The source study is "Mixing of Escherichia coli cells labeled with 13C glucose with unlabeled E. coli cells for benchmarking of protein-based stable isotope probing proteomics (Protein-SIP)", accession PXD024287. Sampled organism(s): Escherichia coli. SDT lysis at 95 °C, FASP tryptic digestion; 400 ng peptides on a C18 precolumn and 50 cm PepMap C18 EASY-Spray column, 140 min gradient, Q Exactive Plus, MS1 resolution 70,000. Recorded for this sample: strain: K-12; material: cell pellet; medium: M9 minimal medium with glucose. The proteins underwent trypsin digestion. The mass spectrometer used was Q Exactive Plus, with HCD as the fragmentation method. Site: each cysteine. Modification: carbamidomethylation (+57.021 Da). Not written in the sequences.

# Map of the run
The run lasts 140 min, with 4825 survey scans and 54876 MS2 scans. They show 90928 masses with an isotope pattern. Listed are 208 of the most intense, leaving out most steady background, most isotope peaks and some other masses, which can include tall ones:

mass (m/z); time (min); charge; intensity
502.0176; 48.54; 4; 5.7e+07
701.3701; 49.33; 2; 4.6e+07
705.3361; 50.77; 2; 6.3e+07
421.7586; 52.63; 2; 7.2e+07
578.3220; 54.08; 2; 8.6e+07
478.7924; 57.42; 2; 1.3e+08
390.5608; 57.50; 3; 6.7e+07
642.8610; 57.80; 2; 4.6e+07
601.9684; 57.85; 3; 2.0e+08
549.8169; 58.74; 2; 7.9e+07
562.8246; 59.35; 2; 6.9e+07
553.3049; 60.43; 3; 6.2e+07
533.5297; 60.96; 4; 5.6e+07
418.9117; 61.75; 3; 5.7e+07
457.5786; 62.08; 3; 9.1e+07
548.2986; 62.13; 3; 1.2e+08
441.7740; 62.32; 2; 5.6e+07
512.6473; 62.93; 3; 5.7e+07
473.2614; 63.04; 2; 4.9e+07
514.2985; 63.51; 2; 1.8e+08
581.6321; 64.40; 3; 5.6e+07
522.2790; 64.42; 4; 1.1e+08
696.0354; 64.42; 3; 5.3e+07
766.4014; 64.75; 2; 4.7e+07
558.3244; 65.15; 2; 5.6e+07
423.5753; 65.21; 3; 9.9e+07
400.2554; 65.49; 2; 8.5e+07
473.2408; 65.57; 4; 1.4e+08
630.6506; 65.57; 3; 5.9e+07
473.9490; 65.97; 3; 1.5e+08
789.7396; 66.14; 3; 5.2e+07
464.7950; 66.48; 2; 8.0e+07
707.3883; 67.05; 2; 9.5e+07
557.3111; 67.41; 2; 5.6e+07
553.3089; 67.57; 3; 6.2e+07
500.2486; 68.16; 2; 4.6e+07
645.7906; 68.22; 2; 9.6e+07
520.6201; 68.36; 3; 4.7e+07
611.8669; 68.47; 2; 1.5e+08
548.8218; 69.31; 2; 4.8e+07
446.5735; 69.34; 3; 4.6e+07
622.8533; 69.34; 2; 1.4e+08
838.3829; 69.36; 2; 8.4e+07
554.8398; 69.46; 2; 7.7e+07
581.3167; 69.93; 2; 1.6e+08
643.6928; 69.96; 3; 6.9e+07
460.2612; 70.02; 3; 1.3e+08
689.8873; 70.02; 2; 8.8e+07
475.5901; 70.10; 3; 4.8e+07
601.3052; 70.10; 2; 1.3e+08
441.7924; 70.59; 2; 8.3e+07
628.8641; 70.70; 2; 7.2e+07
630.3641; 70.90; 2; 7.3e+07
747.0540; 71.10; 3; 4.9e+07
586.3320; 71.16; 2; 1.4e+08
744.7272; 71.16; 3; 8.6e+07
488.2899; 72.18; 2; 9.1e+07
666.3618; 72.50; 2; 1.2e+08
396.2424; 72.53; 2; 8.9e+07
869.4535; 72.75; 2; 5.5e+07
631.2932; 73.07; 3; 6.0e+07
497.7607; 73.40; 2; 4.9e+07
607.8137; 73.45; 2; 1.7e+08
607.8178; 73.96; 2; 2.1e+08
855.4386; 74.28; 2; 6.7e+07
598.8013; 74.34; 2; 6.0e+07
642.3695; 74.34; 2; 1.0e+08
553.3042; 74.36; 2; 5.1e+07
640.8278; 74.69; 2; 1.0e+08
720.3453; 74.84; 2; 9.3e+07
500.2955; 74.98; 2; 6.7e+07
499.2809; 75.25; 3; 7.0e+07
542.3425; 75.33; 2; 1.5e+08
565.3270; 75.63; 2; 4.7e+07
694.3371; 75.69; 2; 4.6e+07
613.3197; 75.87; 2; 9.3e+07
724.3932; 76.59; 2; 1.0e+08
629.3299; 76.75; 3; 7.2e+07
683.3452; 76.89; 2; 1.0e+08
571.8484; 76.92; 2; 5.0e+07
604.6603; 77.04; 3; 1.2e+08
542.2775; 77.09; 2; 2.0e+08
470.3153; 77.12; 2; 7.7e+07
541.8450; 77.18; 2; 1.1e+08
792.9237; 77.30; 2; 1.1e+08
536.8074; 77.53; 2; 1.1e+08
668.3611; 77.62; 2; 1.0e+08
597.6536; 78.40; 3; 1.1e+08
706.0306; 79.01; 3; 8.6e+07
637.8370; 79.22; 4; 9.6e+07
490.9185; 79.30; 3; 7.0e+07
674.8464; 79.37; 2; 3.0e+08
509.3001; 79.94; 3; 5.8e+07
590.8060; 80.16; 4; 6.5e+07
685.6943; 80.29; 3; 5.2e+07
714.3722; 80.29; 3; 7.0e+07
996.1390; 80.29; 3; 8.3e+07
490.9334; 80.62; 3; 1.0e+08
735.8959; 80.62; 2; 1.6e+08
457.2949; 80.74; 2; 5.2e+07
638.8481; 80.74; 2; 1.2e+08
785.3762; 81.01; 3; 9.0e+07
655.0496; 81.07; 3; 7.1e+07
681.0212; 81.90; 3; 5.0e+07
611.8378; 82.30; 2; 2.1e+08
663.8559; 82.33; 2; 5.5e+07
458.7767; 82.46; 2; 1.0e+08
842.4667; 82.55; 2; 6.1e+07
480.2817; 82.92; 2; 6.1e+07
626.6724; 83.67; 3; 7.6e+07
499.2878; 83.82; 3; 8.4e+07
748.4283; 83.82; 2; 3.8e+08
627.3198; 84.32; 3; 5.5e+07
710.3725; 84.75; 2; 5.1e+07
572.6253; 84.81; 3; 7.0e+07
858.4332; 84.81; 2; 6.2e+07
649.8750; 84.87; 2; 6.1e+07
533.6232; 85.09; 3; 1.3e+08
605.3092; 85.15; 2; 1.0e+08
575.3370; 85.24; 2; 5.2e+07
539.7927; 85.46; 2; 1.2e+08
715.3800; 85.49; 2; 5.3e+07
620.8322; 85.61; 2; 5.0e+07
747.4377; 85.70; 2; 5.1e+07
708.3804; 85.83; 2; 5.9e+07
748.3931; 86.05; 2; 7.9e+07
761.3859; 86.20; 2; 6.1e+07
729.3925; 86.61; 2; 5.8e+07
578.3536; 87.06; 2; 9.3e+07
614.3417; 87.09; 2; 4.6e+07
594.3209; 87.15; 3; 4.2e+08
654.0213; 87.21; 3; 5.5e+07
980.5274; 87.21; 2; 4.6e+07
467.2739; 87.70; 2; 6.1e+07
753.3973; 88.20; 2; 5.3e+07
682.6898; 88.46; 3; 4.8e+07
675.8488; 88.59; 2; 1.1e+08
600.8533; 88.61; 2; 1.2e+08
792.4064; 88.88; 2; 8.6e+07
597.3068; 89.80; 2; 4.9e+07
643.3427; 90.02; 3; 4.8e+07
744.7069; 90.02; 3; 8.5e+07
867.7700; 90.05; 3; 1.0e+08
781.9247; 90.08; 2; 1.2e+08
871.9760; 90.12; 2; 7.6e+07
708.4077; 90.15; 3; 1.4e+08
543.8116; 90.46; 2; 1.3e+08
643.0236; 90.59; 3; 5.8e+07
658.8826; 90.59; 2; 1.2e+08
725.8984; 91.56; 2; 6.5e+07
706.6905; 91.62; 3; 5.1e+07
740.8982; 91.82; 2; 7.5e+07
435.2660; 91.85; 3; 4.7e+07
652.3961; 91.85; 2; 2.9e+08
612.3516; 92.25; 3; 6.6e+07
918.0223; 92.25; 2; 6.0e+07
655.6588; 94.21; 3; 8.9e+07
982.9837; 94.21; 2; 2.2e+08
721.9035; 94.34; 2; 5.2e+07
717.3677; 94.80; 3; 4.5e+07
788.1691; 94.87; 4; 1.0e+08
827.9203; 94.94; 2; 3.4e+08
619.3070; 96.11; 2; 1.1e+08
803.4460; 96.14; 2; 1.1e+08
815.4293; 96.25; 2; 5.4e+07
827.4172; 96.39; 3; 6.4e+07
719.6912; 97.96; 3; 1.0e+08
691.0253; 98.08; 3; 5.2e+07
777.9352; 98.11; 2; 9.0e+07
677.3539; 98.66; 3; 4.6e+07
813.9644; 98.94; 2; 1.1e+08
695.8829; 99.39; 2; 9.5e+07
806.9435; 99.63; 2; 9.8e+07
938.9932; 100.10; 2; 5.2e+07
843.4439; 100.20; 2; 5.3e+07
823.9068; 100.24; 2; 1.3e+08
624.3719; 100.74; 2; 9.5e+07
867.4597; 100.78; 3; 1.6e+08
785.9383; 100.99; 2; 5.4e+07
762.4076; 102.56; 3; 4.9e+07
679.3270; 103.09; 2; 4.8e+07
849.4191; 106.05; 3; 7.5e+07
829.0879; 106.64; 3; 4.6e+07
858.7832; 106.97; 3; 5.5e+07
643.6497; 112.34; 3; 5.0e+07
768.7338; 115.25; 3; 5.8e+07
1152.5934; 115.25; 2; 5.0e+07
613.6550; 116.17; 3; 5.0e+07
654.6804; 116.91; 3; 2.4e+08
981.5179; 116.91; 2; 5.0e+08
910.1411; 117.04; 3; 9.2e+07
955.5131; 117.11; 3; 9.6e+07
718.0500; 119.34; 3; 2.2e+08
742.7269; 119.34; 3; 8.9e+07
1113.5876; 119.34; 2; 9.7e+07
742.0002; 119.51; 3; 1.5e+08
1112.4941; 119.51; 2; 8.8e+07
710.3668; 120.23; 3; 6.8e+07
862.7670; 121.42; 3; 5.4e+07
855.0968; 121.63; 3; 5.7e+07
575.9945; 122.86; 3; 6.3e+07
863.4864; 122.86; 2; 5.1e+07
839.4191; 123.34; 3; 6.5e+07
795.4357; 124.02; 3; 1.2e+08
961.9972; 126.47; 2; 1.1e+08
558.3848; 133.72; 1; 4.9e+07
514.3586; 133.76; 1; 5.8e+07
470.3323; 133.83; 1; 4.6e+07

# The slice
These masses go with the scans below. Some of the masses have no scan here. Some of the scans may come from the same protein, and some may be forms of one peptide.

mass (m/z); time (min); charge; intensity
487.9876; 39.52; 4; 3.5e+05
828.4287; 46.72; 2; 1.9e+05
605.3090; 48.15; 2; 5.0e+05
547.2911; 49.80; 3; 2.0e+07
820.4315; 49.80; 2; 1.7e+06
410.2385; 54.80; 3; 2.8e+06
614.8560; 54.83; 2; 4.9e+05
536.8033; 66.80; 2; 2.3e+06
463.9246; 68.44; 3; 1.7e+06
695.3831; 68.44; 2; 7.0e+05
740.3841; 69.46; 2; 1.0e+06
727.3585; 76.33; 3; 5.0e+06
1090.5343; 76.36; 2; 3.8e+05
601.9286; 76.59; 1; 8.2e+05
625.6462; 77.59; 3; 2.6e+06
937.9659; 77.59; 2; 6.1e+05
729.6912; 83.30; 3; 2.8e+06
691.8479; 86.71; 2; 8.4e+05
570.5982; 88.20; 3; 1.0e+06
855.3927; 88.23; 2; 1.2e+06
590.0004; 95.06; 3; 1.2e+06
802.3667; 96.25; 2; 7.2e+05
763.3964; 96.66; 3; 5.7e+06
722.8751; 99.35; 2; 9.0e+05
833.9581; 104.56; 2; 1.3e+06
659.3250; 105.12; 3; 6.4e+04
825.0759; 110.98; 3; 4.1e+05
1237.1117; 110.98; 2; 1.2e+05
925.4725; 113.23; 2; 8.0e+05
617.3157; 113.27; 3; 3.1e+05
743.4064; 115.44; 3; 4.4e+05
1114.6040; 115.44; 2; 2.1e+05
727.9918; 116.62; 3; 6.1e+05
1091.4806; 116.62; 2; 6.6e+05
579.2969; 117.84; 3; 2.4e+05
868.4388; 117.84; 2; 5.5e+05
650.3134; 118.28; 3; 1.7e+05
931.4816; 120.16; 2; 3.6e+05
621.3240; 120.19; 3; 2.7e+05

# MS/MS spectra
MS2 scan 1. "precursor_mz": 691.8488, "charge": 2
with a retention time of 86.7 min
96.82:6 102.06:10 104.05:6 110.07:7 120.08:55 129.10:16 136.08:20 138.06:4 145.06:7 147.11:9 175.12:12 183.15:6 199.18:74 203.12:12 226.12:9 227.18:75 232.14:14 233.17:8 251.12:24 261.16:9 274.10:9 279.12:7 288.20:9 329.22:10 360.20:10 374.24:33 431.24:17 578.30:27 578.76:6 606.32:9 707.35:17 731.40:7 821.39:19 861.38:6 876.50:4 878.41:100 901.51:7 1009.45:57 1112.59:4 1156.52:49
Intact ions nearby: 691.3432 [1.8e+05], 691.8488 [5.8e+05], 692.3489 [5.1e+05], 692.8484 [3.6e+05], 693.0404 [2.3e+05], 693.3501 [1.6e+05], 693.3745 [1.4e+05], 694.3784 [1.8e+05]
Annotation: 175.12 (y1 +R), 232.14 (y2 +G), 360.20 (y3 +Q), 431.24 (y4 +A), 578.30 (y5 +F), 707.35 (y6 +E), 821.39 (y7 +N), 878.41 (y8 +G), 1009.45 (y9 +M), 1156.52 (y10 +F), 578.76 (y10^2+), 227.18 (b2 +LL), 374.24 (b3 +F), 861.38 (y8-NH3), 199.18 (a2), 233.17 (LF-CO internal), 251.12 (FM-CO internal), 261.16 (LF internal), 279.12 (FM internal), 102.06 (E immonium), 104.05 (M immonium), 120.08 (F immonium)
Possible peptides:
  LLFMGNEFAQGR: 0.99
Source protein: 1,4-alpha-glucan branching enzyme GlgB (glgB, Q8X6X6)

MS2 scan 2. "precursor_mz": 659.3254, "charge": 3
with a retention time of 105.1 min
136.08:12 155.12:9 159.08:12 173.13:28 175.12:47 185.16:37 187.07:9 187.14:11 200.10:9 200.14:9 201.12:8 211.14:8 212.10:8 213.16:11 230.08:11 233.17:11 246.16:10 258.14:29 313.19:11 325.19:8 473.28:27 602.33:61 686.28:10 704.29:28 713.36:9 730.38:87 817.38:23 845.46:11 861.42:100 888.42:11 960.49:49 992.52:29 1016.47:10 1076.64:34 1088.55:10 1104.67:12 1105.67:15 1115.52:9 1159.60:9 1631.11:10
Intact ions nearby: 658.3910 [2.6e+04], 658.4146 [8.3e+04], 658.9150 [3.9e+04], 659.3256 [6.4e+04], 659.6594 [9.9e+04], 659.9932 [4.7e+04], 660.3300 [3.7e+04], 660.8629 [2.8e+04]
Annotation: 175.12 (y1 +R), 246.16 (y2 +A), 473.28 (y4 +NL), 602.33 (y5 +E), 730.38 (y6 +Q), 861.42 (y7 +M), 960.49 (y8 +V), 1088.55 (y9 +Q), 1159.60 (y10 +A), 159.08 (b2 +TG), 258.14 (b3 +V), 704.29 (b7), 817.38 (b8 +I), 888.42 (b9 +A), 1016.47 (b10 +Q), 713.36 (y6-NH3), 686.28 (b7-H2O), 187.07 (AD internal), 200.10 (AQ internal), 313.19 (IAQ internal)
Possible peptides:
  TGVMADEIAQVMQENLAR: 0.99
Source protein: Zinc transport protein ZntB (zntB, P64425)

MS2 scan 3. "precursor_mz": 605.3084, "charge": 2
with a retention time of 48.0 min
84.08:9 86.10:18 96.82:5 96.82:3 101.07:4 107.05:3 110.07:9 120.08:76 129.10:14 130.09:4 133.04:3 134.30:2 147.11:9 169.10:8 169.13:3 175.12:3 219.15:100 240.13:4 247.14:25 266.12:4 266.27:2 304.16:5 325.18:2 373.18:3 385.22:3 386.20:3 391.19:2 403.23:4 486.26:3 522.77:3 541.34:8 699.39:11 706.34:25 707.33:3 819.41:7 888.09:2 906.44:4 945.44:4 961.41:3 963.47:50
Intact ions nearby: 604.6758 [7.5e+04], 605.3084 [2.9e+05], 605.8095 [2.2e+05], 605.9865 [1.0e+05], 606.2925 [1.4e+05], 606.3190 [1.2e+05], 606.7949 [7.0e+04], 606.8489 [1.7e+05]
Annotation: 147.11 (y1 +K), 403.23 (y3 +QQ), 706.34 (y6 +TSD), 819.41 (y7 +L), 906.44 (y8 +S), 963.47 (y9 +G), 247.14 (b2 +FV), 304.16 (b3 +G), 391.19 (b4 +S), 129.10 (y1-H2O), 130.09 (y1-NH3), 385.22 (y3-H2O), 386.20 (y3-NH3), 522.77 (y10-H2O^2+), 373.18 (b4-H2O), 486.26 (b5-H2O), 219.15 (a2), 84.08 (K-NH3 immonium), 86.10 (L/I immonium), 101.07 (Q immonium), 120.08 (F immonium)
Possible peptides:
  FVGSLTSDQQK: 0.99
Source protein: DNA-binding transcriptional activator EvgA (evgA, P0ACZ6)

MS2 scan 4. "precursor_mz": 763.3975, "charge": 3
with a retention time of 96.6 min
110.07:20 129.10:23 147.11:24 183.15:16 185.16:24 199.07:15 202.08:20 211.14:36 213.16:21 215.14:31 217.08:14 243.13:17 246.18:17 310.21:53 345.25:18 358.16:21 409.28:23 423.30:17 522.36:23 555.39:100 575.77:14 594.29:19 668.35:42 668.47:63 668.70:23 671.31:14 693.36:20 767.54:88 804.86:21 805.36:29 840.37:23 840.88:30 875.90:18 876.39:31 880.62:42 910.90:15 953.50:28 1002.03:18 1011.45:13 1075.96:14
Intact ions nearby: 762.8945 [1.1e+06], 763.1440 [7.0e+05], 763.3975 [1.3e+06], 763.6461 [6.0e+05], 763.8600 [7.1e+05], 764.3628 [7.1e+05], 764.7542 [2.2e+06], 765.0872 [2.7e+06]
Annotation: 147.11 (y1 +K), 953.50 (y18^2+), 1002.03 (y19^2+ +P), 129.10 (y1-H2O), 555.39 (y5-H2O), 668.47 (y6-H2O), 202.08 (GSG internal)
Possible peptides:
  GDLPPGSGKPEMYASDLVTLLK: 0.60
Source protein: 5,10-methylenetetrahydrofolate reductase (metF, P0AEZ1), if the peptide is right

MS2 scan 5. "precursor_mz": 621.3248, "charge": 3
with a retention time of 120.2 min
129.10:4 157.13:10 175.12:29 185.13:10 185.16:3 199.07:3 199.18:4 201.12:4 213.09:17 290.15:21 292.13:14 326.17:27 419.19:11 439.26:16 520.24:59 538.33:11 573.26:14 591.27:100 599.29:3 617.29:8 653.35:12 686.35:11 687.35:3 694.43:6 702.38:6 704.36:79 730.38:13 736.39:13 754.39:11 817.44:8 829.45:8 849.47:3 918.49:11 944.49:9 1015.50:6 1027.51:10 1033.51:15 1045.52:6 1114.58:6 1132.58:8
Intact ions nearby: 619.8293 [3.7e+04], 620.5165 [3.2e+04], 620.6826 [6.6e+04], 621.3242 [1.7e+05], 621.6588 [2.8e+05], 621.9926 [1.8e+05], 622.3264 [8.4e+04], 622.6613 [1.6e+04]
Annotation: 175.12 (y1 +R), 290.15 (y2 +D), 419.19 (y3 +E), 520.24 (y4 +T), 591.27 (y5 +A), 704.36 (y6 +L), 817.44 (y7 +L), 918.49 (y8 +T), 1033.51 (y9 +D), 1132.58 (y10 +V), 292.13 (b3 +SGF), 617.29 (b6 +PDL), 730.38 (b7 +L), 829.45 (b8 +V), 1045.52 (b10 +DT), 573.26 (y5-H2O), 686.35 (y6-H2O), 1015.50 (y9-H2O), 1114.58 (y10-H2O), 599.29 (b6-H2O), 1027.51 (b10-H2O), 702.38 (a7), 157.13 (LA-CO internal), 185.13 (LA internal), 213.09 (PD internal), 326.17 (PDL internal), 439.26 (PDLL internal), 538.33 (PDLLV internal), 653.35 (PDLLVD internal)
Possible peptides:
  SGFPDLLVDTLLATEDR: 0.99
Source protein: Penicillin-binding protein 1B (mrcB, P02919)

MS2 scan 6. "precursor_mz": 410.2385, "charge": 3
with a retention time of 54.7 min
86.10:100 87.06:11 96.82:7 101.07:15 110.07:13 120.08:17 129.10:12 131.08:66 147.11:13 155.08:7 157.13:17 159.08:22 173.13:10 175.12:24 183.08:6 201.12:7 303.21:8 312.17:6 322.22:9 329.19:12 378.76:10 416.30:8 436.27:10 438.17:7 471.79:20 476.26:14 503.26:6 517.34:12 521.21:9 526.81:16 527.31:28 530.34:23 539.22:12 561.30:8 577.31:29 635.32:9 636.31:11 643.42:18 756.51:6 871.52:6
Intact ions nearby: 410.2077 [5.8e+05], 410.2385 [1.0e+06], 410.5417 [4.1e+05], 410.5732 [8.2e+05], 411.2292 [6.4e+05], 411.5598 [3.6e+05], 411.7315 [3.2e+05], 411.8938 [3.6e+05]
Annotation: 175.12 (y1 +R), 303.21 (y2 +K), 416.30 (y3 +L), 530.34 (y4 +N), 643.42 (y5 +L), 322.22 (y5^2+), 756.51 (y6 +L), 378.76 (y6^2+), 436.27 (y7^2+ +D), 471.79 (y8^2+ +A), 159.08 (b2 +SA), 526.81 (y9-H2O^2+), 527.31 (y9-NH3^2+), 131.08 (a2), 86.10 (L/I immonium), 87.06 (N immonium), 101.07 (Q immonium)
Possible peptides:
  SAQADLLNLKR: 0.99
Source protein: 5,10-methylenetetrahydrofolate reductase (metF, P0AEZ1)
Likely interfering peptide: HADNTLTFGPR (3+, m/z 410.21): 329.19 (y3), 438.17 (b4), 476.26 (y4), 539.22 (b5), 577.31 (y5)

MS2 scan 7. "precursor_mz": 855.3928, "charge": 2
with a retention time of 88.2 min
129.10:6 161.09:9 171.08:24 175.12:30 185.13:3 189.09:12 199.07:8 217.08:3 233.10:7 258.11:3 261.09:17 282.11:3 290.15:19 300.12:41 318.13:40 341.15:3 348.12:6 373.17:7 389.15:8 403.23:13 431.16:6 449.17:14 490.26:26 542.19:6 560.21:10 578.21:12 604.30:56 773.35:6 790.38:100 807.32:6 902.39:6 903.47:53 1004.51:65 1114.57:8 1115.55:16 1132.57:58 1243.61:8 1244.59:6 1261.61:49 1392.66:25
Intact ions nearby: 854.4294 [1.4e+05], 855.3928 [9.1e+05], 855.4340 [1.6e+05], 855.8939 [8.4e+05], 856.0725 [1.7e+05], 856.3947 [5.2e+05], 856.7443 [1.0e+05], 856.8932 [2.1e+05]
Annotation: 175.12 (y1 +R), 290.15 (y2 +D), 403.23 (y3 +I), 490.26 (y4 +S), 604.30 (y5 +N), 790.38 (y6 +W), 903.47 (y7 +L), 1004.51 (y8 +T), 1132.57 (y9 +Q), 1261.61 (y10 +E), 1392.66 (y11 +M), 189.09 (b2 +TS), 318.13 (b3 +E), 449.17 (b4 +M), 578.21 (b5 +E), 807.32 (b7 +QT), 773.35 (y6-NH3), 1114.57 (y9-H2O), 1115.55 (y9-NH3), 1243.61 (y10-H2O), 1244.59 (y10-NH3), 171.08 (b2-H2O), 300.12 (b3-H2O), 431.16 (b4-H2O), 560.21 (b5-H2O), 902.39 (b8-H2O), 161.09 (a2), 199.07 (SE-H2O internal), 217.08 (SE internal), 233.10 (EM-CO internal), 258.11 (EQ internal), 261.09 (EM internal), 348.12 (SEM internal), 389.15 (MEQ internal)
Possible peptides:
  TSEMEQTLWNSIDR: 0.99
Source protein: 5,10-methylenetetrahydrofolate reductase (metF, P0AEZ1)

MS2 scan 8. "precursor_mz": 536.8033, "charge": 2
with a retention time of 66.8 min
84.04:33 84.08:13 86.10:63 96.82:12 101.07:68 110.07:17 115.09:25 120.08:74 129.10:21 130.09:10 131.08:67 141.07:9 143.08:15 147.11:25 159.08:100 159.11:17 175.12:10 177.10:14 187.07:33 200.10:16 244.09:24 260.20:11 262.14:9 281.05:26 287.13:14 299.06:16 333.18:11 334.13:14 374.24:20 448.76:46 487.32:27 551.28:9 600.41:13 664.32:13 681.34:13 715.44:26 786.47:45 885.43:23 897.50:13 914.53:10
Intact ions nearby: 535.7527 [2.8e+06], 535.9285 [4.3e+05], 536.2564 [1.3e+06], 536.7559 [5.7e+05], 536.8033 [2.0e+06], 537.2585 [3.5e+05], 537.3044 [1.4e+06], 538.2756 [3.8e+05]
Relative to scan 6, this peptide measures about 156.10 Da lighter. Recurring here: that scan's b2. Shifted by that mass: that scan's y2 to 147.11 (y1 here), y3 to 260.20 (y2 here), y4 to 374.24 (y3 here), y5 to 487.32 (y4 here), y6 to 600.41 (y5 here).
Annotation: 147.11 (y1 +K), 260.20 (y2 +L), 374.24 (y3 +N), 487.32 (y4 +L), 600.41 (y5 +L), 715.44 (y6 +D), 786.47 (y7 +A), 914.53 (y8 +Q), 159.08 (b2 +SA), 287.13 (b3 +Q), 129.10 (y1-H2O), 130.09 (y1-NH3), 897.50 (y8-NH3), 448.76 (y8-H2O^2+), 141.07 (b2-H2O), 131.08 (a2), 187.07 (AD internal), 200.10 (AQ internal), 84.04 (Q-NH3 immonium), 84.08 (K-NH3 immonium), 86.10 (L/I immonium), 101.07 (Q immonium)
Possible peptides:
  SAQADLLNLK: 0.99
Source protein: 5,10-methylenetetrahydrofolate reductase (metF, P0AEZ1)

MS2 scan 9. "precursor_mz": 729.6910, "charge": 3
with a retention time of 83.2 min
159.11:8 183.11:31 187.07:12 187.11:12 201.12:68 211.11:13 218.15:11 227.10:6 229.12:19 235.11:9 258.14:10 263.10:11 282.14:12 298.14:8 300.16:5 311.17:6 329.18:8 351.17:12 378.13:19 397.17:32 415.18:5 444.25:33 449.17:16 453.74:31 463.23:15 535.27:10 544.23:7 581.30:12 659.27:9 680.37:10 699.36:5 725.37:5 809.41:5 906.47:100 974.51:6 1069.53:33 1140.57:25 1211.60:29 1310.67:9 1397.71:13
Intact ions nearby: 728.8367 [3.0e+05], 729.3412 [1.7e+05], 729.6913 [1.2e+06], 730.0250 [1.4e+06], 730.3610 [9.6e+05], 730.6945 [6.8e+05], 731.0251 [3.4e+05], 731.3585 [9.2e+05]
Annotation: 218.15 (y2 +AK), 444.25 (y4 +PE), 581.30 (y5 +H), 680.37 (y6 +V), 809.41 (y7 +E), 906.47 (y8 +P), 453.74 (y8^2+), 1069.53 (y9 +Y), 535.27 (y9^2+), 1140.57 (y10 +A), 1211.60 (y11 +A), 1310.67 (y12 +V), 1397.71 (y13 +S), 699.36 (y13^2+), 229.12 (b2 +EV), 300.16 (b3 +A), 415.18 (b4 +D), 329.18 (y3-H2O), 211.11 (b2-H2O), 282.14 (b3-H2O), 397.17 (b4-H2O), 544.23 (b5-H2O), 659.27 (b6-H2O), 201.12 (a2), 159.11 (SV-CO internal), 187.07 (AD internal), 187.11 (SV internal), 227.10 (PE internal), 235.11 (AY internal), 258.14 (SVA internal), 263.10 (DF internal), 298.14 (PEA internal), 378.13 (DFD internal), 449.17 (ADFD internal), 463.23 (PEVH internal)
Possible peptides:
  EVADFDISVAAYPEVHPEAK: 0.99
Source protein: 5,10-methylenetetrahydrofolate reductase (metF, P0AEZ1)

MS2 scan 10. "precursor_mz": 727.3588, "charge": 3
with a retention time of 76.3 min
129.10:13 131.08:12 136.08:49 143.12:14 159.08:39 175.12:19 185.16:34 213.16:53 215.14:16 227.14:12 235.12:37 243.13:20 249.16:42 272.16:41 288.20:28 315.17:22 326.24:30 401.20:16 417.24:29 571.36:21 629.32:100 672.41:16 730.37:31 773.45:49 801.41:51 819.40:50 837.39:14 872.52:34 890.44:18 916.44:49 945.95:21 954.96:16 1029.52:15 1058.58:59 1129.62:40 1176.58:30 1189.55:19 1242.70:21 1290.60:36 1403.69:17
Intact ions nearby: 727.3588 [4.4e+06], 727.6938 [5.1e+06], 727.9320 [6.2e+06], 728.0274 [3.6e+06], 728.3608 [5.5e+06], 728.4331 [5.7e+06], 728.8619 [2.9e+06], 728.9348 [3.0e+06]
Annotation: 175.12 (y1 +R), 288.20 (y2 +L), 417.24 (y3 +E), 629.32 (y5 +PD), 315.17 (y5^2+), 730.37 (y6 +T), 801.41 (y7 +A), 916.44 (y8 +D), 1029.52 (y9 +I), 1189.55 (y10 +C), 1290.60 (y11 +T), 1403.69 (y12 +L), 819.40 (y14^2+ +PH), 890.44 (y16^2+ +AA), 954.96 (y17^2+ +E), 159.08 (b2 +TG), 272.16 (b3 +L), 401.20 (b4 +E), 945.95 (y17-H2O^2+), 131.08 (a2), 215.14 (LT internal), 235.12 (PH internal), 243.13 (LE internal)
Possible peptides:
  TGLEAAPHLTCIDATPDELR: 0.99
Source protein: 5,10-methylenetetrahydrofolate reductase (metF, P0AEZ1)

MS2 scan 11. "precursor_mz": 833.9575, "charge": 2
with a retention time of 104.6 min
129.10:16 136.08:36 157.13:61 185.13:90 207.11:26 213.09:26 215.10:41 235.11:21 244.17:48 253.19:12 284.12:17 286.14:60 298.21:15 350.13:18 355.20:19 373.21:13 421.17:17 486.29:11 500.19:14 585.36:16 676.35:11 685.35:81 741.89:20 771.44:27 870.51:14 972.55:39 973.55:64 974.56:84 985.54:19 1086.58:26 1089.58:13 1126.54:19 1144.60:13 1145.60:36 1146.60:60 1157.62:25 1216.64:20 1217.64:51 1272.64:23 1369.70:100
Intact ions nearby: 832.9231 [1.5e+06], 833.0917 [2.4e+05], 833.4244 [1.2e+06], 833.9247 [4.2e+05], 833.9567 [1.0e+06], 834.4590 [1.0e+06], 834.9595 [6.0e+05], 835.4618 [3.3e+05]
Annotation: 244.17 (y2 +PK), 373.21 (y3 +E), 486.29 (y4 +I), 585.36 (y5 +V), 771.44 (y6 +W), 870.51 (y7 +V), 985.54 (y8 +D), 1086.58 (y9 +T), 1157.62 (y10 +A), 1272.64 (y11 +D), 1369.70 (y12 +P), 685.35 (y12^2+), 741.89 (y13^2+ +L), 185.13 (b2 +AL), 298.21 (b3 +L), 129.10 (y1-H2O), 355.20 (y3-H2O), 676.35 (y12-H2O^2+), 157.13 (a2), 213.09 (PD internal), 215.10 (DV internal), 284.12 (PDA internal)
Possible peptides:
  ALLPDATDVWVIEPK: 0.99
Source protein: 1,4-alpha-glucan branching enzyme GlgB (glgB, Q8X6X6)

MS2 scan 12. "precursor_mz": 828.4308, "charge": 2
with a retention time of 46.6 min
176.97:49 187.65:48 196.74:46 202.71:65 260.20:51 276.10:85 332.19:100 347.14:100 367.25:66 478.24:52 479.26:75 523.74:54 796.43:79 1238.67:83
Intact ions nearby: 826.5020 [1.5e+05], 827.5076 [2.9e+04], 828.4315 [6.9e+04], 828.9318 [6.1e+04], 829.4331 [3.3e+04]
Annotation: 260.20 (y2 +LK), 1238.67 (y11), 276.10 (b2 +M[Oxidation]Q), 347.14 (b3 +A), 796.43 (precursor-CH4SO^2+)
Possible peptides:
  M[Oxidation]QAASGQLQQSHLLK: 0.90
Source protein: Large ribosomal subunit protein uL29 (rpmC, P0A7M8)

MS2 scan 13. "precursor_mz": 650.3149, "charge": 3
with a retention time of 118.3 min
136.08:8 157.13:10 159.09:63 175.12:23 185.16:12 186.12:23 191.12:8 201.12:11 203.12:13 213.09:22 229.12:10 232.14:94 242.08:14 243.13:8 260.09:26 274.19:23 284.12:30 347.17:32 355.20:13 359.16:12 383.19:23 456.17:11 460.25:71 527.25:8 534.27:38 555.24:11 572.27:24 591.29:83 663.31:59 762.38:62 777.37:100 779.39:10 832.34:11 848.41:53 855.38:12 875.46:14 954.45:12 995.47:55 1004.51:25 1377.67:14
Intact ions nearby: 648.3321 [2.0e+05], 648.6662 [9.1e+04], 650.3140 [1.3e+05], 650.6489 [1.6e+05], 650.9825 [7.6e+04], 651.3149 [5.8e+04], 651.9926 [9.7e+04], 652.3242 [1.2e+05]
Annotation: 175.12 (y1 +R), 232.14 (y2 +G), 347.17 (y3 +D), 460.25 (y4 +L), 591.29 (y5 +M), 777.37 (y6 +W), 848.41 (y7 +A), 995.47 (y8 +F), 1377.67 (y12), 260.09 (b3 +GSD), 359.16 (b4 +V), 572.27 (b6 +NV), 855.38 (b9 +PDA), 954.45 (b10 +V), 242.08 (b3-H2O), 456.17 (b5-NH3), 555.24 (b6-NH3), 201.12 (LD-CO internal), 213.09 (PD internal), 229.12 (LD internal), 284.12 (PDA internal), 383.19 (VPDA internal), 159.09 (W immonium)
Possible peptides:
  GSDVNVPDAVFAWMLDGR: 0.99
Source protein: Zinc transport protein ZntB (zntB, P64425)

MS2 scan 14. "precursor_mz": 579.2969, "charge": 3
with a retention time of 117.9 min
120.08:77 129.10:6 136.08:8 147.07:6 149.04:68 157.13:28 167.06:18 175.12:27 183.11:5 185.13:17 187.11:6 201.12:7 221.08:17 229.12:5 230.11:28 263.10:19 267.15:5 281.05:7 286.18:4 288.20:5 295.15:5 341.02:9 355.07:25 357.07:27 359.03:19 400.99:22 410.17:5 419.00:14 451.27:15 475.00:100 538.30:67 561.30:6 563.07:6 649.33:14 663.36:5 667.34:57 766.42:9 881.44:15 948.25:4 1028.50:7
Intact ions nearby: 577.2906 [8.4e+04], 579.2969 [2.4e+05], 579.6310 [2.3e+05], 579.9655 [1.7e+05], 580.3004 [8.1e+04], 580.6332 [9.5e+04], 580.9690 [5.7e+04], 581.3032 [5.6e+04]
Annotation: 175.12 (y1 +R), 288.20 (y2 +L), 451.27 (y3 +Y), 538.30 (y4 +S), 667.34 (y5 +E), 766.42 (y6 +V), 881.44 (y7 +D), 1028.50 (y8 +F), 185.13 (b2 +AI), 286.18 (b3 +T), 561.30 (b5 +QF), 649.33 (y5-H2O), 157.13 (a2), 201.12 (VE-CO internal), 229.12 (VE internal), 230.11 (TQ internal), 263.10 (FD internal), 267.15 (FF-CO internal), 295.15 (FF internal), 410.17 (FFD internal), 120.08 (F immonium), 136.08 (Y immonium)
Possible peptides:
  AITQFFFDVESYLR: 0.99
Source protein: 5,10-methylenetetrahydrofolate reductase (metF, P0AEZ1)

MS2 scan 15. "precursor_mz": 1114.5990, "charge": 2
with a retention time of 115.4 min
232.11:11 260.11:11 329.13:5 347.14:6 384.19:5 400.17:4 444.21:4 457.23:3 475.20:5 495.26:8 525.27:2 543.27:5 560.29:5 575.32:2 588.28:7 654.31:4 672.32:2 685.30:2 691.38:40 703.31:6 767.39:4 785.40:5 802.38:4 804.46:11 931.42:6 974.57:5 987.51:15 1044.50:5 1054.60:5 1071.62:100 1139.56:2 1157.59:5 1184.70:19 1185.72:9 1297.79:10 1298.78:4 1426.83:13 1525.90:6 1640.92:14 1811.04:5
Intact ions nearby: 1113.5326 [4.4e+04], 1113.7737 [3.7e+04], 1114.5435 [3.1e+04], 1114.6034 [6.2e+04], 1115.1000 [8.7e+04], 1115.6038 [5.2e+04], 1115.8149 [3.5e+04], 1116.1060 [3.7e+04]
Annotation: 495.26 (y4), 691.38 (y6 +PV), 804.46 (y7 +L), 974.57 (y9 +GI), 1071.62 (y10 +P), 1184.70 (y11 +I), 1297.79 (y12 +I), 1426.83 (y13 +E), 1525.90 (y14 +V), 1640.92 (y15 +D), 1811.04 (y17 +GI), 260.11 (b2 +CV), 347.14 (b3 +S), 475.20 (b5 +AG), 588.28 (b6 +I), 703.31 (b7 +D), 802.38 (b8 +V), 931.42 (b9 +E), 1044.50 (b10 +I), 1157.59 (b11 +I), 1054.60 (y10-NH3), 329.13 (b3-H2O), 400.17 (b4-H2O), 685.30 (b7-H2O), 1139.56 (b11-H2O), 232.11 (a2), 560.29 (a6), 457.23 (IDVE internal)
Possible peptides:
  CVSAGIDVEIIPGILPVSNFK: 0.99
Source protein: 5,10-methylenetetrahydrofolate reductase (metF, P0AEZ1)

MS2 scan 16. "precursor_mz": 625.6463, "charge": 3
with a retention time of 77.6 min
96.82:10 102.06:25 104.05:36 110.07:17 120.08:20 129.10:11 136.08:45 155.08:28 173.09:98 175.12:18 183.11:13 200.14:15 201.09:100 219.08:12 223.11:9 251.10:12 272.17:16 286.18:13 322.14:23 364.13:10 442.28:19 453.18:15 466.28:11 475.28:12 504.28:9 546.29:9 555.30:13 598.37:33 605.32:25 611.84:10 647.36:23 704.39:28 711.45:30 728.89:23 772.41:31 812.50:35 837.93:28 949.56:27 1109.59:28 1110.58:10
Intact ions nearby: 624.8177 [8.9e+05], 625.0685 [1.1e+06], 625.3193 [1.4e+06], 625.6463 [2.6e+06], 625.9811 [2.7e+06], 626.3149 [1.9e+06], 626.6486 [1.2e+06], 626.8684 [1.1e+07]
Annotation: 286.18 (y3 +PGL), 442.28 (y4 +R), 598.37 (y6 +GV), 711.45 (y7 +L), 812.50 (y8 +T), 949.56 (y9 +H), 475.28 (y9^2+), 1109.59 (y10 +C), 555.30 (y10^2+), 611.84 (y11^2+ +I), 647.36 (y12^2+ +A), 728.89 (y13^2+ +Y), 772.41 (y14^2+ +S), 837.93 (y15^2+ +M), 201.09 (b2 +AE), 466.28 (y9-H2O^2+), 546.29 (y10-H2O^2+), 173.09 (a2), 155.08 (PG internal), 219.08 (MS internal), 223.11 (SY-CO internal), 251.10 (SY internal), 322.14 (SYA internal), 453.18 (MSYA internal), 102.06 (E immonium), 104.05 (M immonium), 110.07 (H immonium), 136.08 (Y immonium)
Possible peptides:
  AEMSYAICHTLGVRPGL: 0.99
Source protein: 5,10-methylenetetrahydrofolate reductase (metF, P0AEZ1)

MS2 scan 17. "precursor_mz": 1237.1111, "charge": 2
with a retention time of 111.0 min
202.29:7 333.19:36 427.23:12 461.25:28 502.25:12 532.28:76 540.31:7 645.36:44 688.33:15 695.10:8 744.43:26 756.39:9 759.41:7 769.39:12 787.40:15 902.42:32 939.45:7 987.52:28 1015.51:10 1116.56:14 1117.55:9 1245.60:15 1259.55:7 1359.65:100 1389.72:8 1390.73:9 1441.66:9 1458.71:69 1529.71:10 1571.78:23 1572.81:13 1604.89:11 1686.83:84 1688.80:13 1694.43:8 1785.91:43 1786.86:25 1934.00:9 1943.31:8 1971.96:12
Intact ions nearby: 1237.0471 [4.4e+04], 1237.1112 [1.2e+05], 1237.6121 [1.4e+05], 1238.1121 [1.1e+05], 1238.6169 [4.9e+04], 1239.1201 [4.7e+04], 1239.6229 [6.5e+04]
Annotation: 333.19 (y3 +ASR), 461.25 (y4 +Q), 532.28 (y5 +A), 645.36 (y6 +I), 744.43 (y7 +V), 987.52 (y9 +NE), 1116.56 (y10 +E), 1245.60 (y11 +E), 1359.65 (y12 +N), 1458.71 (y13 +V), 1571.78 (y14 +I), 1686.83 (y15 +D), 1785.91 (y16 +V), 1971.96 (y17 +W), 502.25 (b5), 688.33 (b6 +W), 787.40 (b7 +V), 902.42 (b8 +D), 1015.51 (b9 +I), 769.39 (b7-H2O)
Possible peptides:
  LASTEWVDIVNEENEVIAQASR: 0.99
Source protein: Uncharacterized Nudix hydrolase YfcD (yfcD, P65558)

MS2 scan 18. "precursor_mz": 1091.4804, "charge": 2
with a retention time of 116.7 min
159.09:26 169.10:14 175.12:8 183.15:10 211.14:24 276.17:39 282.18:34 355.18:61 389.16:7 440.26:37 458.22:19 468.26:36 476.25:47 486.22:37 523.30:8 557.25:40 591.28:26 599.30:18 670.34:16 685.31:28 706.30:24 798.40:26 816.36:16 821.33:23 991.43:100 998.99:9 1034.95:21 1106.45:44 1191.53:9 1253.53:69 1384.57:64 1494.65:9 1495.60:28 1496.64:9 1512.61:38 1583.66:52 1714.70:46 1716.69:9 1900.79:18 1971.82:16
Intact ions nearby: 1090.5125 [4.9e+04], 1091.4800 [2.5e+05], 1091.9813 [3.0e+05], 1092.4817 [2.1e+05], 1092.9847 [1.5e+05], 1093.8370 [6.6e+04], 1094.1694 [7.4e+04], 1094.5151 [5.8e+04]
Annotation: 175.12 (y1 +R), 276.17 (y2 +T), 476.25 (y4 +AE), 591.28 (y5 +D), 706.30 (y6 +D), 821.33 (y7 +D), 991.43 (y9 +GL), 1106.45 (y10 +D), 1253.53 (y11 +F), 1384.57 (y12 +M), 1512.61 (y13 +Q), 1583.66 (y14 +A), 1714.70 (y15 +M), 1900.79 (y16 +W), 1971.82 (y17 +A), 1034.95 (y18^2+ +P), 211.14 (b2 +IP), 282.18 (b3 +A), 468.26 (b4 +W), 599.30 (b5 +M), 670.34 (b6 +A), 798.40 (b7 +Q), 1191.53 (b10 +MFD), 1495.60 (y13-NH3), 183.15 (a2), 440.26 (a4), 169.10 (PA internal), 355.18 (PAW internal), 389.16 (AWM internal), 486.22 (PAWM internal), 557.25 (PAWMA internal), 685.31 (PAWMAQ internal), 159.09 (W immonium)
Possible peptides:
  IPAWMAQMFDGLDDDAETR: 0.99
Source protein: 5,10-methylenetetrahydrofolate reductase (metF, P0AEZ1)

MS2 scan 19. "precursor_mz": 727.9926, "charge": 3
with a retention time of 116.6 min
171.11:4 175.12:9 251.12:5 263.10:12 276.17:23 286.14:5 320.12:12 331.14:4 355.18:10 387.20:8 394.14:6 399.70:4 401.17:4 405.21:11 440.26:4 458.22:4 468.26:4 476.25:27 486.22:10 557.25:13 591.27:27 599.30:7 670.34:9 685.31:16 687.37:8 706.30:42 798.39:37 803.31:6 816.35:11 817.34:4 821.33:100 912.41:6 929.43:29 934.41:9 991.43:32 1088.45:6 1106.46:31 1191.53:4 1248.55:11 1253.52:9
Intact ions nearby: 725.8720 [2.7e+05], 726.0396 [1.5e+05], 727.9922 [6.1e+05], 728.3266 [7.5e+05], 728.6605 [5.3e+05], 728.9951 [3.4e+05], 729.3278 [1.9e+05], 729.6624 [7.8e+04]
Same neutral mass as scan 18, in a different charge state and at about the same time. Shared peaks include that scan's y2, y4, y5, y6, y7, y9, y10 and y11.
Annotation: 175.12 (y1 +R), 276.17 (y2 +T), 405.21 (y3 +E), 476.25 (y4 +A), 591.27 (y5 +D), 706.30 (y6 +D), 821.33 (y7 +D), 934.41 (y8 +L), 991.43 (y9 +G), 1106.46 (y10 +D), 1253.52 (y11 +F), 468.26 (b4), 599.30 (b5 +M), 670.34 (b6 +A), 798.39 (b7 +Q), 929.43 (b8 +M), 1191.53 (b10 +FD), 1248.55 (b11 +G), 387.20 (y3-H2O), 803.31 (y7-H2O), 1088.45 (y10-H2O), 912.41 (b8-NH3), 440.26 (a4), 171.11 (GL internal), 263.10 (FD internal), 286.14 (DGL internal), 320.12 (FDG internal), 331.14 (MAQ internal), 355.18 (PAW internal), 394.14 (MFD internal), 401.17 (DGLD internal), 486.22 (PAWM internal), 557.25 (PAWMA internal), 685.31 (PAWMAQ internal)
Possible peptides:
  IPAWMAQMFDGLDDDAETR: 0.99
Source protein: 5,10-methylenetetrahydrofolate reductase (metF, P0AEZ1)

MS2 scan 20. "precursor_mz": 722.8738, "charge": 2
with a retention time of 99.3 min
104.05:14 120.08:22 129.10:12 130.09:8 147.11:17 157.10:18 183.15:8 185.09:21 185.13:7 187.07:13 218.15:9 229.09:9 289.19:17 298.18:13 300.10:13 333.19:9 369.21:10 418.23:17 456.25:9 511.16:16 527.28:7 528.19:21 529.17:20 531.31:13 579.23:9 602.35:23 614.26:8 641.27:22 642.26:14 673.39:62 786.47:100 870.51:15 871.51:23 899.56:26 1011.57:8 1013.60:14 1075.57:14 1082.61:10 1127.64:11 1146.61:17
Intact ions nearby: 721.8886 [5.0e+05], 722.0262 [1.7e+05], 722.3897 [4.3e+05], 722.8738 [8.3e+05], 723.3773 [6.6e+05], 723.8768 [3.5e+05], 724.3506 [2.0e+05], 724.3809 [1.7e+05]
Annotation: 147.11 (y1 +K), 218.15 (y2 +A), 289.19 (y3 +A), 418.23 (y4 +E), 531.31 (y5 +I), 602.35 (y6 +A), 673.39 (y7 +A), 786.47 (y8 +I), 899.56 (y9 +I), 1013.60 (y10 +N), 1127.64 (y11 +N), 187.07 (b2 +EG), 129.10 (y1-H2O), 130.09 (y1-NH3), 300.10 (b3-H2O), 528.19 (b5-H2O), 529.17 (b5-NH3), 641.27 (b6-H2O), 185.13 (IA internal), 229.09 (NN internal), 104.05 (M immonium)
Possible peptides:
  EGMNNIIAAIEAAK: 0.99
Source protein: DNA-binding transcriptional activator EvgA (evgA, P0ACZ6)

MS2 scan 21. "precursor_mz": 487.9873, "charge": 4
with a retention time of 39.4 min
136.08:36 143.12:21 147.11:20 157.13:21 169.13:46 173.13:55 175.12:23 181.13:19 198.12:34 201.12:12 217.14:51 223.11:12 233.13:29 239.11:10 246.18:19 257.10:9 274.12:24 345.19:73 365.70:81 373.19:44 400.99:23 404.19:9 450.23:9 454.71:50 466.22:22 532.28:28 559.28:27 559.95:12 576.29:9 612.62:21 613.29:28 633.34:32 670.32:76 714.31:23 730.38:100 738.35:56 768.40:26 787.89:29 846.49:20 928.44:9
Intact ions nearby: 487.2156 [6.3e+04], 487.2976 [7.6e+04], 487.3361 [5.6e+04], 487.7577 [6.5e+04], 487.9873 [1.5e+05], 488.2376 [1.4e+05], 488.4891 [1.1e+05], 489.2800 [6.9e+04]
Annotation: 175.12 (y1 +R), 450.23 (y4 +STS), 613.29 (y5 +Y), 670.32 (y6 +G), 404.19 (y7^2+ +H), 454.71 (y8^2+ +T), 738.35 (y13^2+), 787.89 (y14^2+ +V), 559.28 (y15^3+ +T), 612.62 (y16^3+ +C), 274.12 (b2 +LC), 345.19 (y3-H2O), 136.08 (Y immonium)
Possible peptides:
  LCTVAQRPDTHGYSTSR: 0.99
Source protein: Glutamate-pyruvate aminotransferase AlaC (alaC, P77434)

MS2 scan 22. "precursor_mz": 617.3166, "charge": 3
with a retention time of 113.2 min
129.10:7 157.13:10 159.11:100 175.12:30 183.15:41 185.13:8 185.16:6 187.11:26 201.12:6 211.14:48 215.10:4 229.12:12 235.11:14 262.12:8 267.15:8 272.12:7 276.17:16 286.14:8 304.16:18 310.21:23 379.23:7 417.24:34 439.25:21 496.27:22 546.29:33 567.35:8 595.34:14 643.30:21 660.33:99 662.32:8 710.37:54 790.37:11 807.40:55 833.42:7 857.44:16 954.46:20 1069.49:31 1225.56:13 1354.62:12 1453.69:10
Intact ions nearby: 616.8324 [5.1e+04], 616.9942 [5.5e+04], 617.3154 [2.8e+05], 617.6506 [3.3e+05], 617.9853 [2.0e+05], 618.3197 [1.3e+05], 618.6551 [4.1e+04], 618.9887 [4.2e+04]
Annotation: 175.12 (y1 +R), 304.16 (y2 +E), 417.24 (y3 +L), 546.29 (y4 +E), 660.33 (y5 +N), 807.40 (y6 +F), 954.46 (y7 +F), 1069.49 (y8 +D), 1354.62 (y11 +EGV), 1453.69 (y12 +V), 187.11 (b2 +SV), 643.30 (y5-NH3), 790.37 (y6-NH3), 379.23 (b4-H2O), 159.11 (a2), 183.15 (PL-CO internal), 201.12 (VE-CO internal), 211.14 (PL internal), 215.10 (VD internal), 229.12 (VE internal), 262.12 (FN internal), 272.12 (GVD internal), 286.14 (VEG internal), 310.21 (VPL internal), 439.25 (PLVE internal), 496.27 (PLVEG internal), 595.34 (PLVEGV internal)
Possible peptides:
  SVPLVEGVDFFNELER: 0.99
Source protein: Glutamate-pyruvate aminotransferase AlaC (alaC, P77434)

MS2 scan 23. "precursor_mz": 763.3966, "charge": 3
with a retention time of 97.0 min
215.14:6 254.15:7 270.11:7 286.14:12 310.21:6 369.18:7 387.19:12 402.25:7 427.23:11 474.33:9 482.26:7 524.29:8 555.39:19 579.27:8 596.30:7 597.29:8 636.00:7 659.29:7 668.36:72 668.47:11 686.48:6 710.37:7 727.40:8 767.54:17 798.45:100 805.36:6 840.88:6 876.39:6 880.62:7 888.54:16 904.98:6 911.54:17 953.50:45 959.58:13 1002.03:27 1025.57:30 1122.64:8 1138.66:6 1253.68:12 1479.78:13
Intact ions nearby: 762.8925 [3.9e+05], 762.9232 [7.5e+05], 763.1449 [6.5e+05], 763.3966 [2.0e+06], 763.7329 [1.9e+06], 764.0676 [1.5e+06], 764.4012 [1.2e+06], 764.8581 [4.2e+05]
Annotation: 474.33 (y4), 686.48 (y6 +LV), 888.54 (y8 +SD), 959.58 (y9 +A), 1122.64 (y10 +Y), 1253.68 (y11 +M), 1479.78 (y13 +PE), 904.98 (y17^2+), 953.50 (y18^2+ +P), 1002.03 (y19^2+ +P), 668.36 (y19^3+), 286.14 (b3 +GDL), 555.39 (y5-H2O), 668.47 (y6-H2O), 387.19 (ASDL internal), 427.23 (PGSGK internal)
Possible peptides:
  GDLPPGSGKPEMYASDLVTLLK: 0.90
Source protein: 5,10-methylenetetrahydrofolate reductase (metF, P0AEZ1)

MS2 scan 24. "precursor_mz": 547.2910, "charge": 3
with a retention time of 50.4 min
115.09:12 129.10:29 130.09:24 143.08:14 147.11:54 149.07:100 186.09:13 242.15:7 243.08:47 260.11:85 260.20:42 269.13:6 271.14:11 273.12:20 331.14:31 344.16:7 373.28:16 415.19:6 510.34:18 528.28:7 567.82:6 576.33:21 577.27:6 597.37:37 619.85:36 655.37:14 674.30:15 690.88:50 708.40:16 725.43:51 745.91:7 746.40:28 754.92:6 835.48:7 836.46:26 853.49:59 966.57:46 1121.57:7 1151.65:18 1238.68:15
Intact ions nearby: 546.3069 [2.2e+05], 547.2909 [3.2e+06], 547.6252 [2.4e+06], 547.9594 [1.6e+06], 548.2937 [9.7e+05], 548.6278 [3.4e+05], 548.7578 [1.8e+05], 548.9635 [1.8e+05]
Against scan 12, the neutral mass is about 16.00 Da lighter. Shared peaks include that scan's y2 and y11. Moved by the same mass: scan 12's b2 to 260.11, b3 to 331.14.
Annotation: 147.11 (y1 +K), 260.20 (y2 +L), 373.28 (y3 +L), 510.34 (y4 +H), 597.37 (y5 +S), 725.43 (y6 +Q), 853.49 (y7 +Q), 966.57 (y8 +L), 1151.65 (y10 +GQ), 576.33 (y10^2+), 1238.68 (y11 +S), 619.85 (y11^2+), 655.37 (y12^2+ +A), 690.88 (y13^2+ +A), 754.92 (y14^2+ +Q), 260.11 (b2 +MQ), 331.14 (b3 +A), 674.30 (b7), 129.10 (y1-H2O), 130.09 (y1-NH3), 708.40 (y6-NH3), 835.48 (y7-H2O), 836.46 (y7-NH3), 567.82 (y10-NH3^2+), 745.91 (y14-H2O^2+), 746.40 (y14-NH3^2+), 243.08 (b2-NH3), 115.09 (AA-CO internal), 143.08 (AA internal), 186.09 (GQ internal), 242.15 (QL internal), 271.14 (QAA internal), 273.12 (SGQ internal), 344.16 (QQS internal)
Possible peptides:
  MQAASGQLQQSHLLK: 0.99
Source protein: Large ribosomal subunit protein uL29 (rpmC, P0A7M8)

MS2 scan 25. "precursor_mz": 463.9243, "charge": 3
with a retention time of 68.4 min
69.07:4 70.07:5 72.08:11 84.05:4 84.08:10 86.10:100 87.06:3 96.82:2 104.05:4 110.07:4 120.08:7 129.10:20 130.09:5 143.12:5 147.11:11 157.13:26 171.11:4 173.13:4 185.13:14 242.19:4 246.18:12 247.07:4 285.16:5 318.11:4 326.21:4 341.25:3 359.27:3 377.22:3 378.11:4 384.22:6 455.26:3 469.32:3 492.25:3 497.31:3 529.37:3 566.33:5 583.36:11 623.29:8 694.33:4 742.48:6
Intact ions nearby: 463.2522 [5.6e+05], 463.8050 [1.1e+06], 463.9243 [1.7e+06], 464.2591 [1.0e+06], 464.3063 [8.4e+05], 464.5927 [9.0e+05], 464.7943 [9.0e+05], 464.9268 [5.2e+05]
Annotation: 147.11 (y1 +K), 246.18 (y2 +V), 377.22 (y3 +M), 492.25 (y4 +D), 623.29 (y5 +M), 694.33 (y6 +A), 242.19 (b2 +KL), 341.25 (b3 +V), 583.36 (b6 +GAN), 129.10 (y1-H2O), 130.09 (y1-NH3), 566.33 (b6-NH3), 157.13 (IA-CO internal), 185.13 (IA internal), 247.07 (MD internal), 318.11 (AMD internal), 378.11 (MDM internal), 72.08 (V immonium), 84.08 (K-NH3 immonium), 86.10 (L/I immonium), 87.06 (N immonium), 104.05 (M immonium)
Possible peptides:
  KLVGANIAMDMVK: 0.99
Source protein: 5,10-methylenetetrahydrofolate reductase (metF, P0AEZ1)

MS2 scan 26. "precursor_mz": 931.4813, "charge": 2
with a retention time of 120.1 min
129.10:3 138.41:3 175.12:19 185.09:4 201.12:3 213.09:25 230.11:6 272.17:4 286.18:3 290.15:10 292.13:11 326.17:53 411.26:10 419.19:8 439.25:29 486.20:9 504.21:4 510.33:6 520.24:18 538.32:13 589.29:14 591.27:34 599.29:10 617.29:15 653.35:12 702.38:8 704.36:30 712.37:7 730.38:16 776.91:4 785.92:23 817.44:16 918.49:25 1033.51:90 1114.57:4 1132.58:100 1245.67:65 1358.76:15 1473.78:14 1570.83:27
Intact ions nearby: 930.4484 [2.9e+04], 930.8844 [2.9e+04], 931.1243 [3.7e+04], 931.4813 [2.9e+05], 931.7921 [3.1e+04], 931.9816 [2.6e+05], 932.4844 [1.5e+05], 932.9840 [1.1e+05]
The same neutral mass as scan 5, at another charge and at about the same time. The peaks in common include scan 5's y3, y4, y5, y6, y7, y8, y9 and y10.
Annotation: 175.12 (y1 +R), 290.15 (y2 +D), 419.19 (y3 +E), 520.24 (y4 +T), 591.27 (y5 +A), 704.36 (y6 +L), 817.44 (y7 +L), 918.49 (y8 +T), 1033.51 (y9 +D), 1132.58 (y10 +V), 1245.67 (y11 +L), 1358.76 (y12 +L), 1473.78 (y13 +D), 1570.83 (y14 +P), 785.92 (y14^2+), 292.13 (b3 +SGF), 504.21 (b5 +PD), 617.29 (b6 +L), 730.38 (b7 +L), 1114.57 (y10-H2O), 776.91 (y14-H2O^2+), 486.20 (b5-H2O), 599.29 (b6-H2O), 712.37 (b7-H2O), 589.29 (a6), 702.38 (a7), 185.09 (PD-CO internal), 213.09 (PD internal), 286.18 (LAT internal), 326.17 (PDL internal), 439.25 (PDLL internal), 538.32 (PDLLV internal), 653.35 (PDLLVD internal)
Possible peptides:
  SGFPDLLVDTLLATEDR: 0.99
Source protein: Penicillin-binding protein 1B (mrcB, P02919)

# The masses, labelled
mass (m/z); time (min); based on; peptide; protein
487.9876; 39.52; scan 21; LCTVAQRPDTHGYSTSR; alaC
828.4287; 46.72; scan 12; M[Oxidation]QAASGQLQQSHLLK; rpmC
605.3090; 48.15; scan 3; FVGSLTSDQQK; evgA
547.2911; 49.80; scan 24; MQAASGQLQQSHLLK; rpmC
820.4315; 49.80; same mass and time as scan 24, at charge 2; MQAASGQLQQSHLLK; rpmC
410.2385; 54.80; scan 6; SAQADLLNLKR; metF
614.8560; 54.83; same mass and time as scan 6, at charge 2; SAQADLLNLKR; metF
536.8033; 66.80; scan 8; SAQADLLNLK; metF
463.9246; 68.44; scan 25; KLVGANIAMDMVK; metF
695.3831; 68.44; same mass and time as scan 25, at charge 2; KLVGANIAMDMVK; metF
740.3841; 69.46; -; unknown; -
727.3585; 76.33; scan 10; TGLEAAPHLTCIDATPDELR; metF
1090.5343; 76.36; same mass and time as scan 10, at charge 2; TGLEAAPHLTCIDATPDELR; metF
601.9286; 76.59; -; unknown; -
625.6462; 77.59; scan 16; AEMSYAICHTLGVRPGL; metF
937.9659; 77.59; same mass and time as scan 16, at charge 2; AEMSYAICHTLGVRPGL; metF
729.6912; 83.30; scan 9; EVADFDISVAAYPEVHPEAK; metF
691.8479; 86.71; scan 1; LLFMGNEFAQGR; glgB
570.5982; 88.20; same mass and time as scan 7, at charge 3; TSEMEQTLWNSIDR; metF
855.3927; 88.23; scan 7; TSEMEQTLWNSIDR; metF
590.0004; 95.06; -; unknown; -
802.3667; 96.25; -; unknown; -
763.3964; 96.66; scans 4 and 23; GDLPPGSGKPEMYASDLVTLLK; metF
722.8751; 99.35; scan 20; EGMNNIIAAIEAAK; evgA
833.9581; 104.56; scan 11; ALLPDATDVWVIEPK; glgB
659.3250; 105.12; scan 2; TGVMADEIAQVMQENLAR; zntB
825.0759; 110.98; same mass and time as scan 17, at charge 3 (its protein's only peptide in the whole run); LASTEWVDIVNEENEVIAQASR; yfcD (rests on one peptide)
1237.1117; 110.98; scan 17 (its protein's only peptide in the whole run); LASTEWVDIVNEENEVIAQASR; yfcD (rests on one peptide)
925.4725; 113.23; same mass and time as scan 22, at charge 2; SVPLVEGVDFFNELER; alaC
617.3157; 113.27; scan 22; SVPLVEGVDFFNELER; alaC
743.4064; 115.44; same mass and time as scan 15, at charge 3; CVSAGIDVEIIPGILPVSNFK; metF
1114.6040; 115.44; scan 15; CVSAGIDVEIIPGILPVSNFK; metF
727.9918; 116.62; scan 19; IPAWMAQMFDGLDDDAETR; metF
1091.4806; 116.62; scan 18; IPAWMAQMFDGLDDDAETR; metF
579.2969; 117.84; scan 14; AITQFFFDVESYLR; metF
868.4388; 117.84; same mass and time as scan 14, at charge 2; AITQFFFDVESYLR; metF
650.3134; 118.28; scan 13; GSDVNVPDAVFAWMLDGR; zntB
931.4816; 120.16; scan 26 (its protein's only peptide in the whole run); SGFPDLLVDTLLATEDR; mrcB (rests on one peptide)
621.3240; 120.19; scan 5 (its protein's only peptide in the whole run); SGFPDLLVDTLLATEDR; mrcB (rests on one peptide)

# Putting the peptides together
- Scans 1 and 11: 2 peptides of 1,4-alpha-glucan branching enzyme GlgB (glgB, Q8X6X6). These scans cover residues 38-52 and 565-576 of its 728 residues.
- Scans 2 and 13: 2 peptides of Zinc transport protein ZntB (zntB, P64425). These scans cover residues 6-23 and 248-265 of its 327 residues.
- Scans 3 and 20: 2 peptides of DNA-binding transcriptional activator EvgA (evgA, P0ACZ6). These scans cover residues 104-117 and 130-140 of its 204 residues.
- Scans 6, 7, 8, 9, 10, 14, 15, 16, 18, 19, 23 and 25: 11 peptides of 5,10-methylenetetrahydrofolate reductase (metF, P0AEZ1). These scans cover residues 34-47, 81-100, 119-171, 180-193, 198-218, 231-262 and 280-296 of its 296 residues. Scan 4 may belong here too.
- Scans 21 and 22: 2 peptides of Glutamate-pyruvate aminotransferase AlaC (alaC, P77434). These scans cover residues 58-74 and 148-163 of its 412 residues.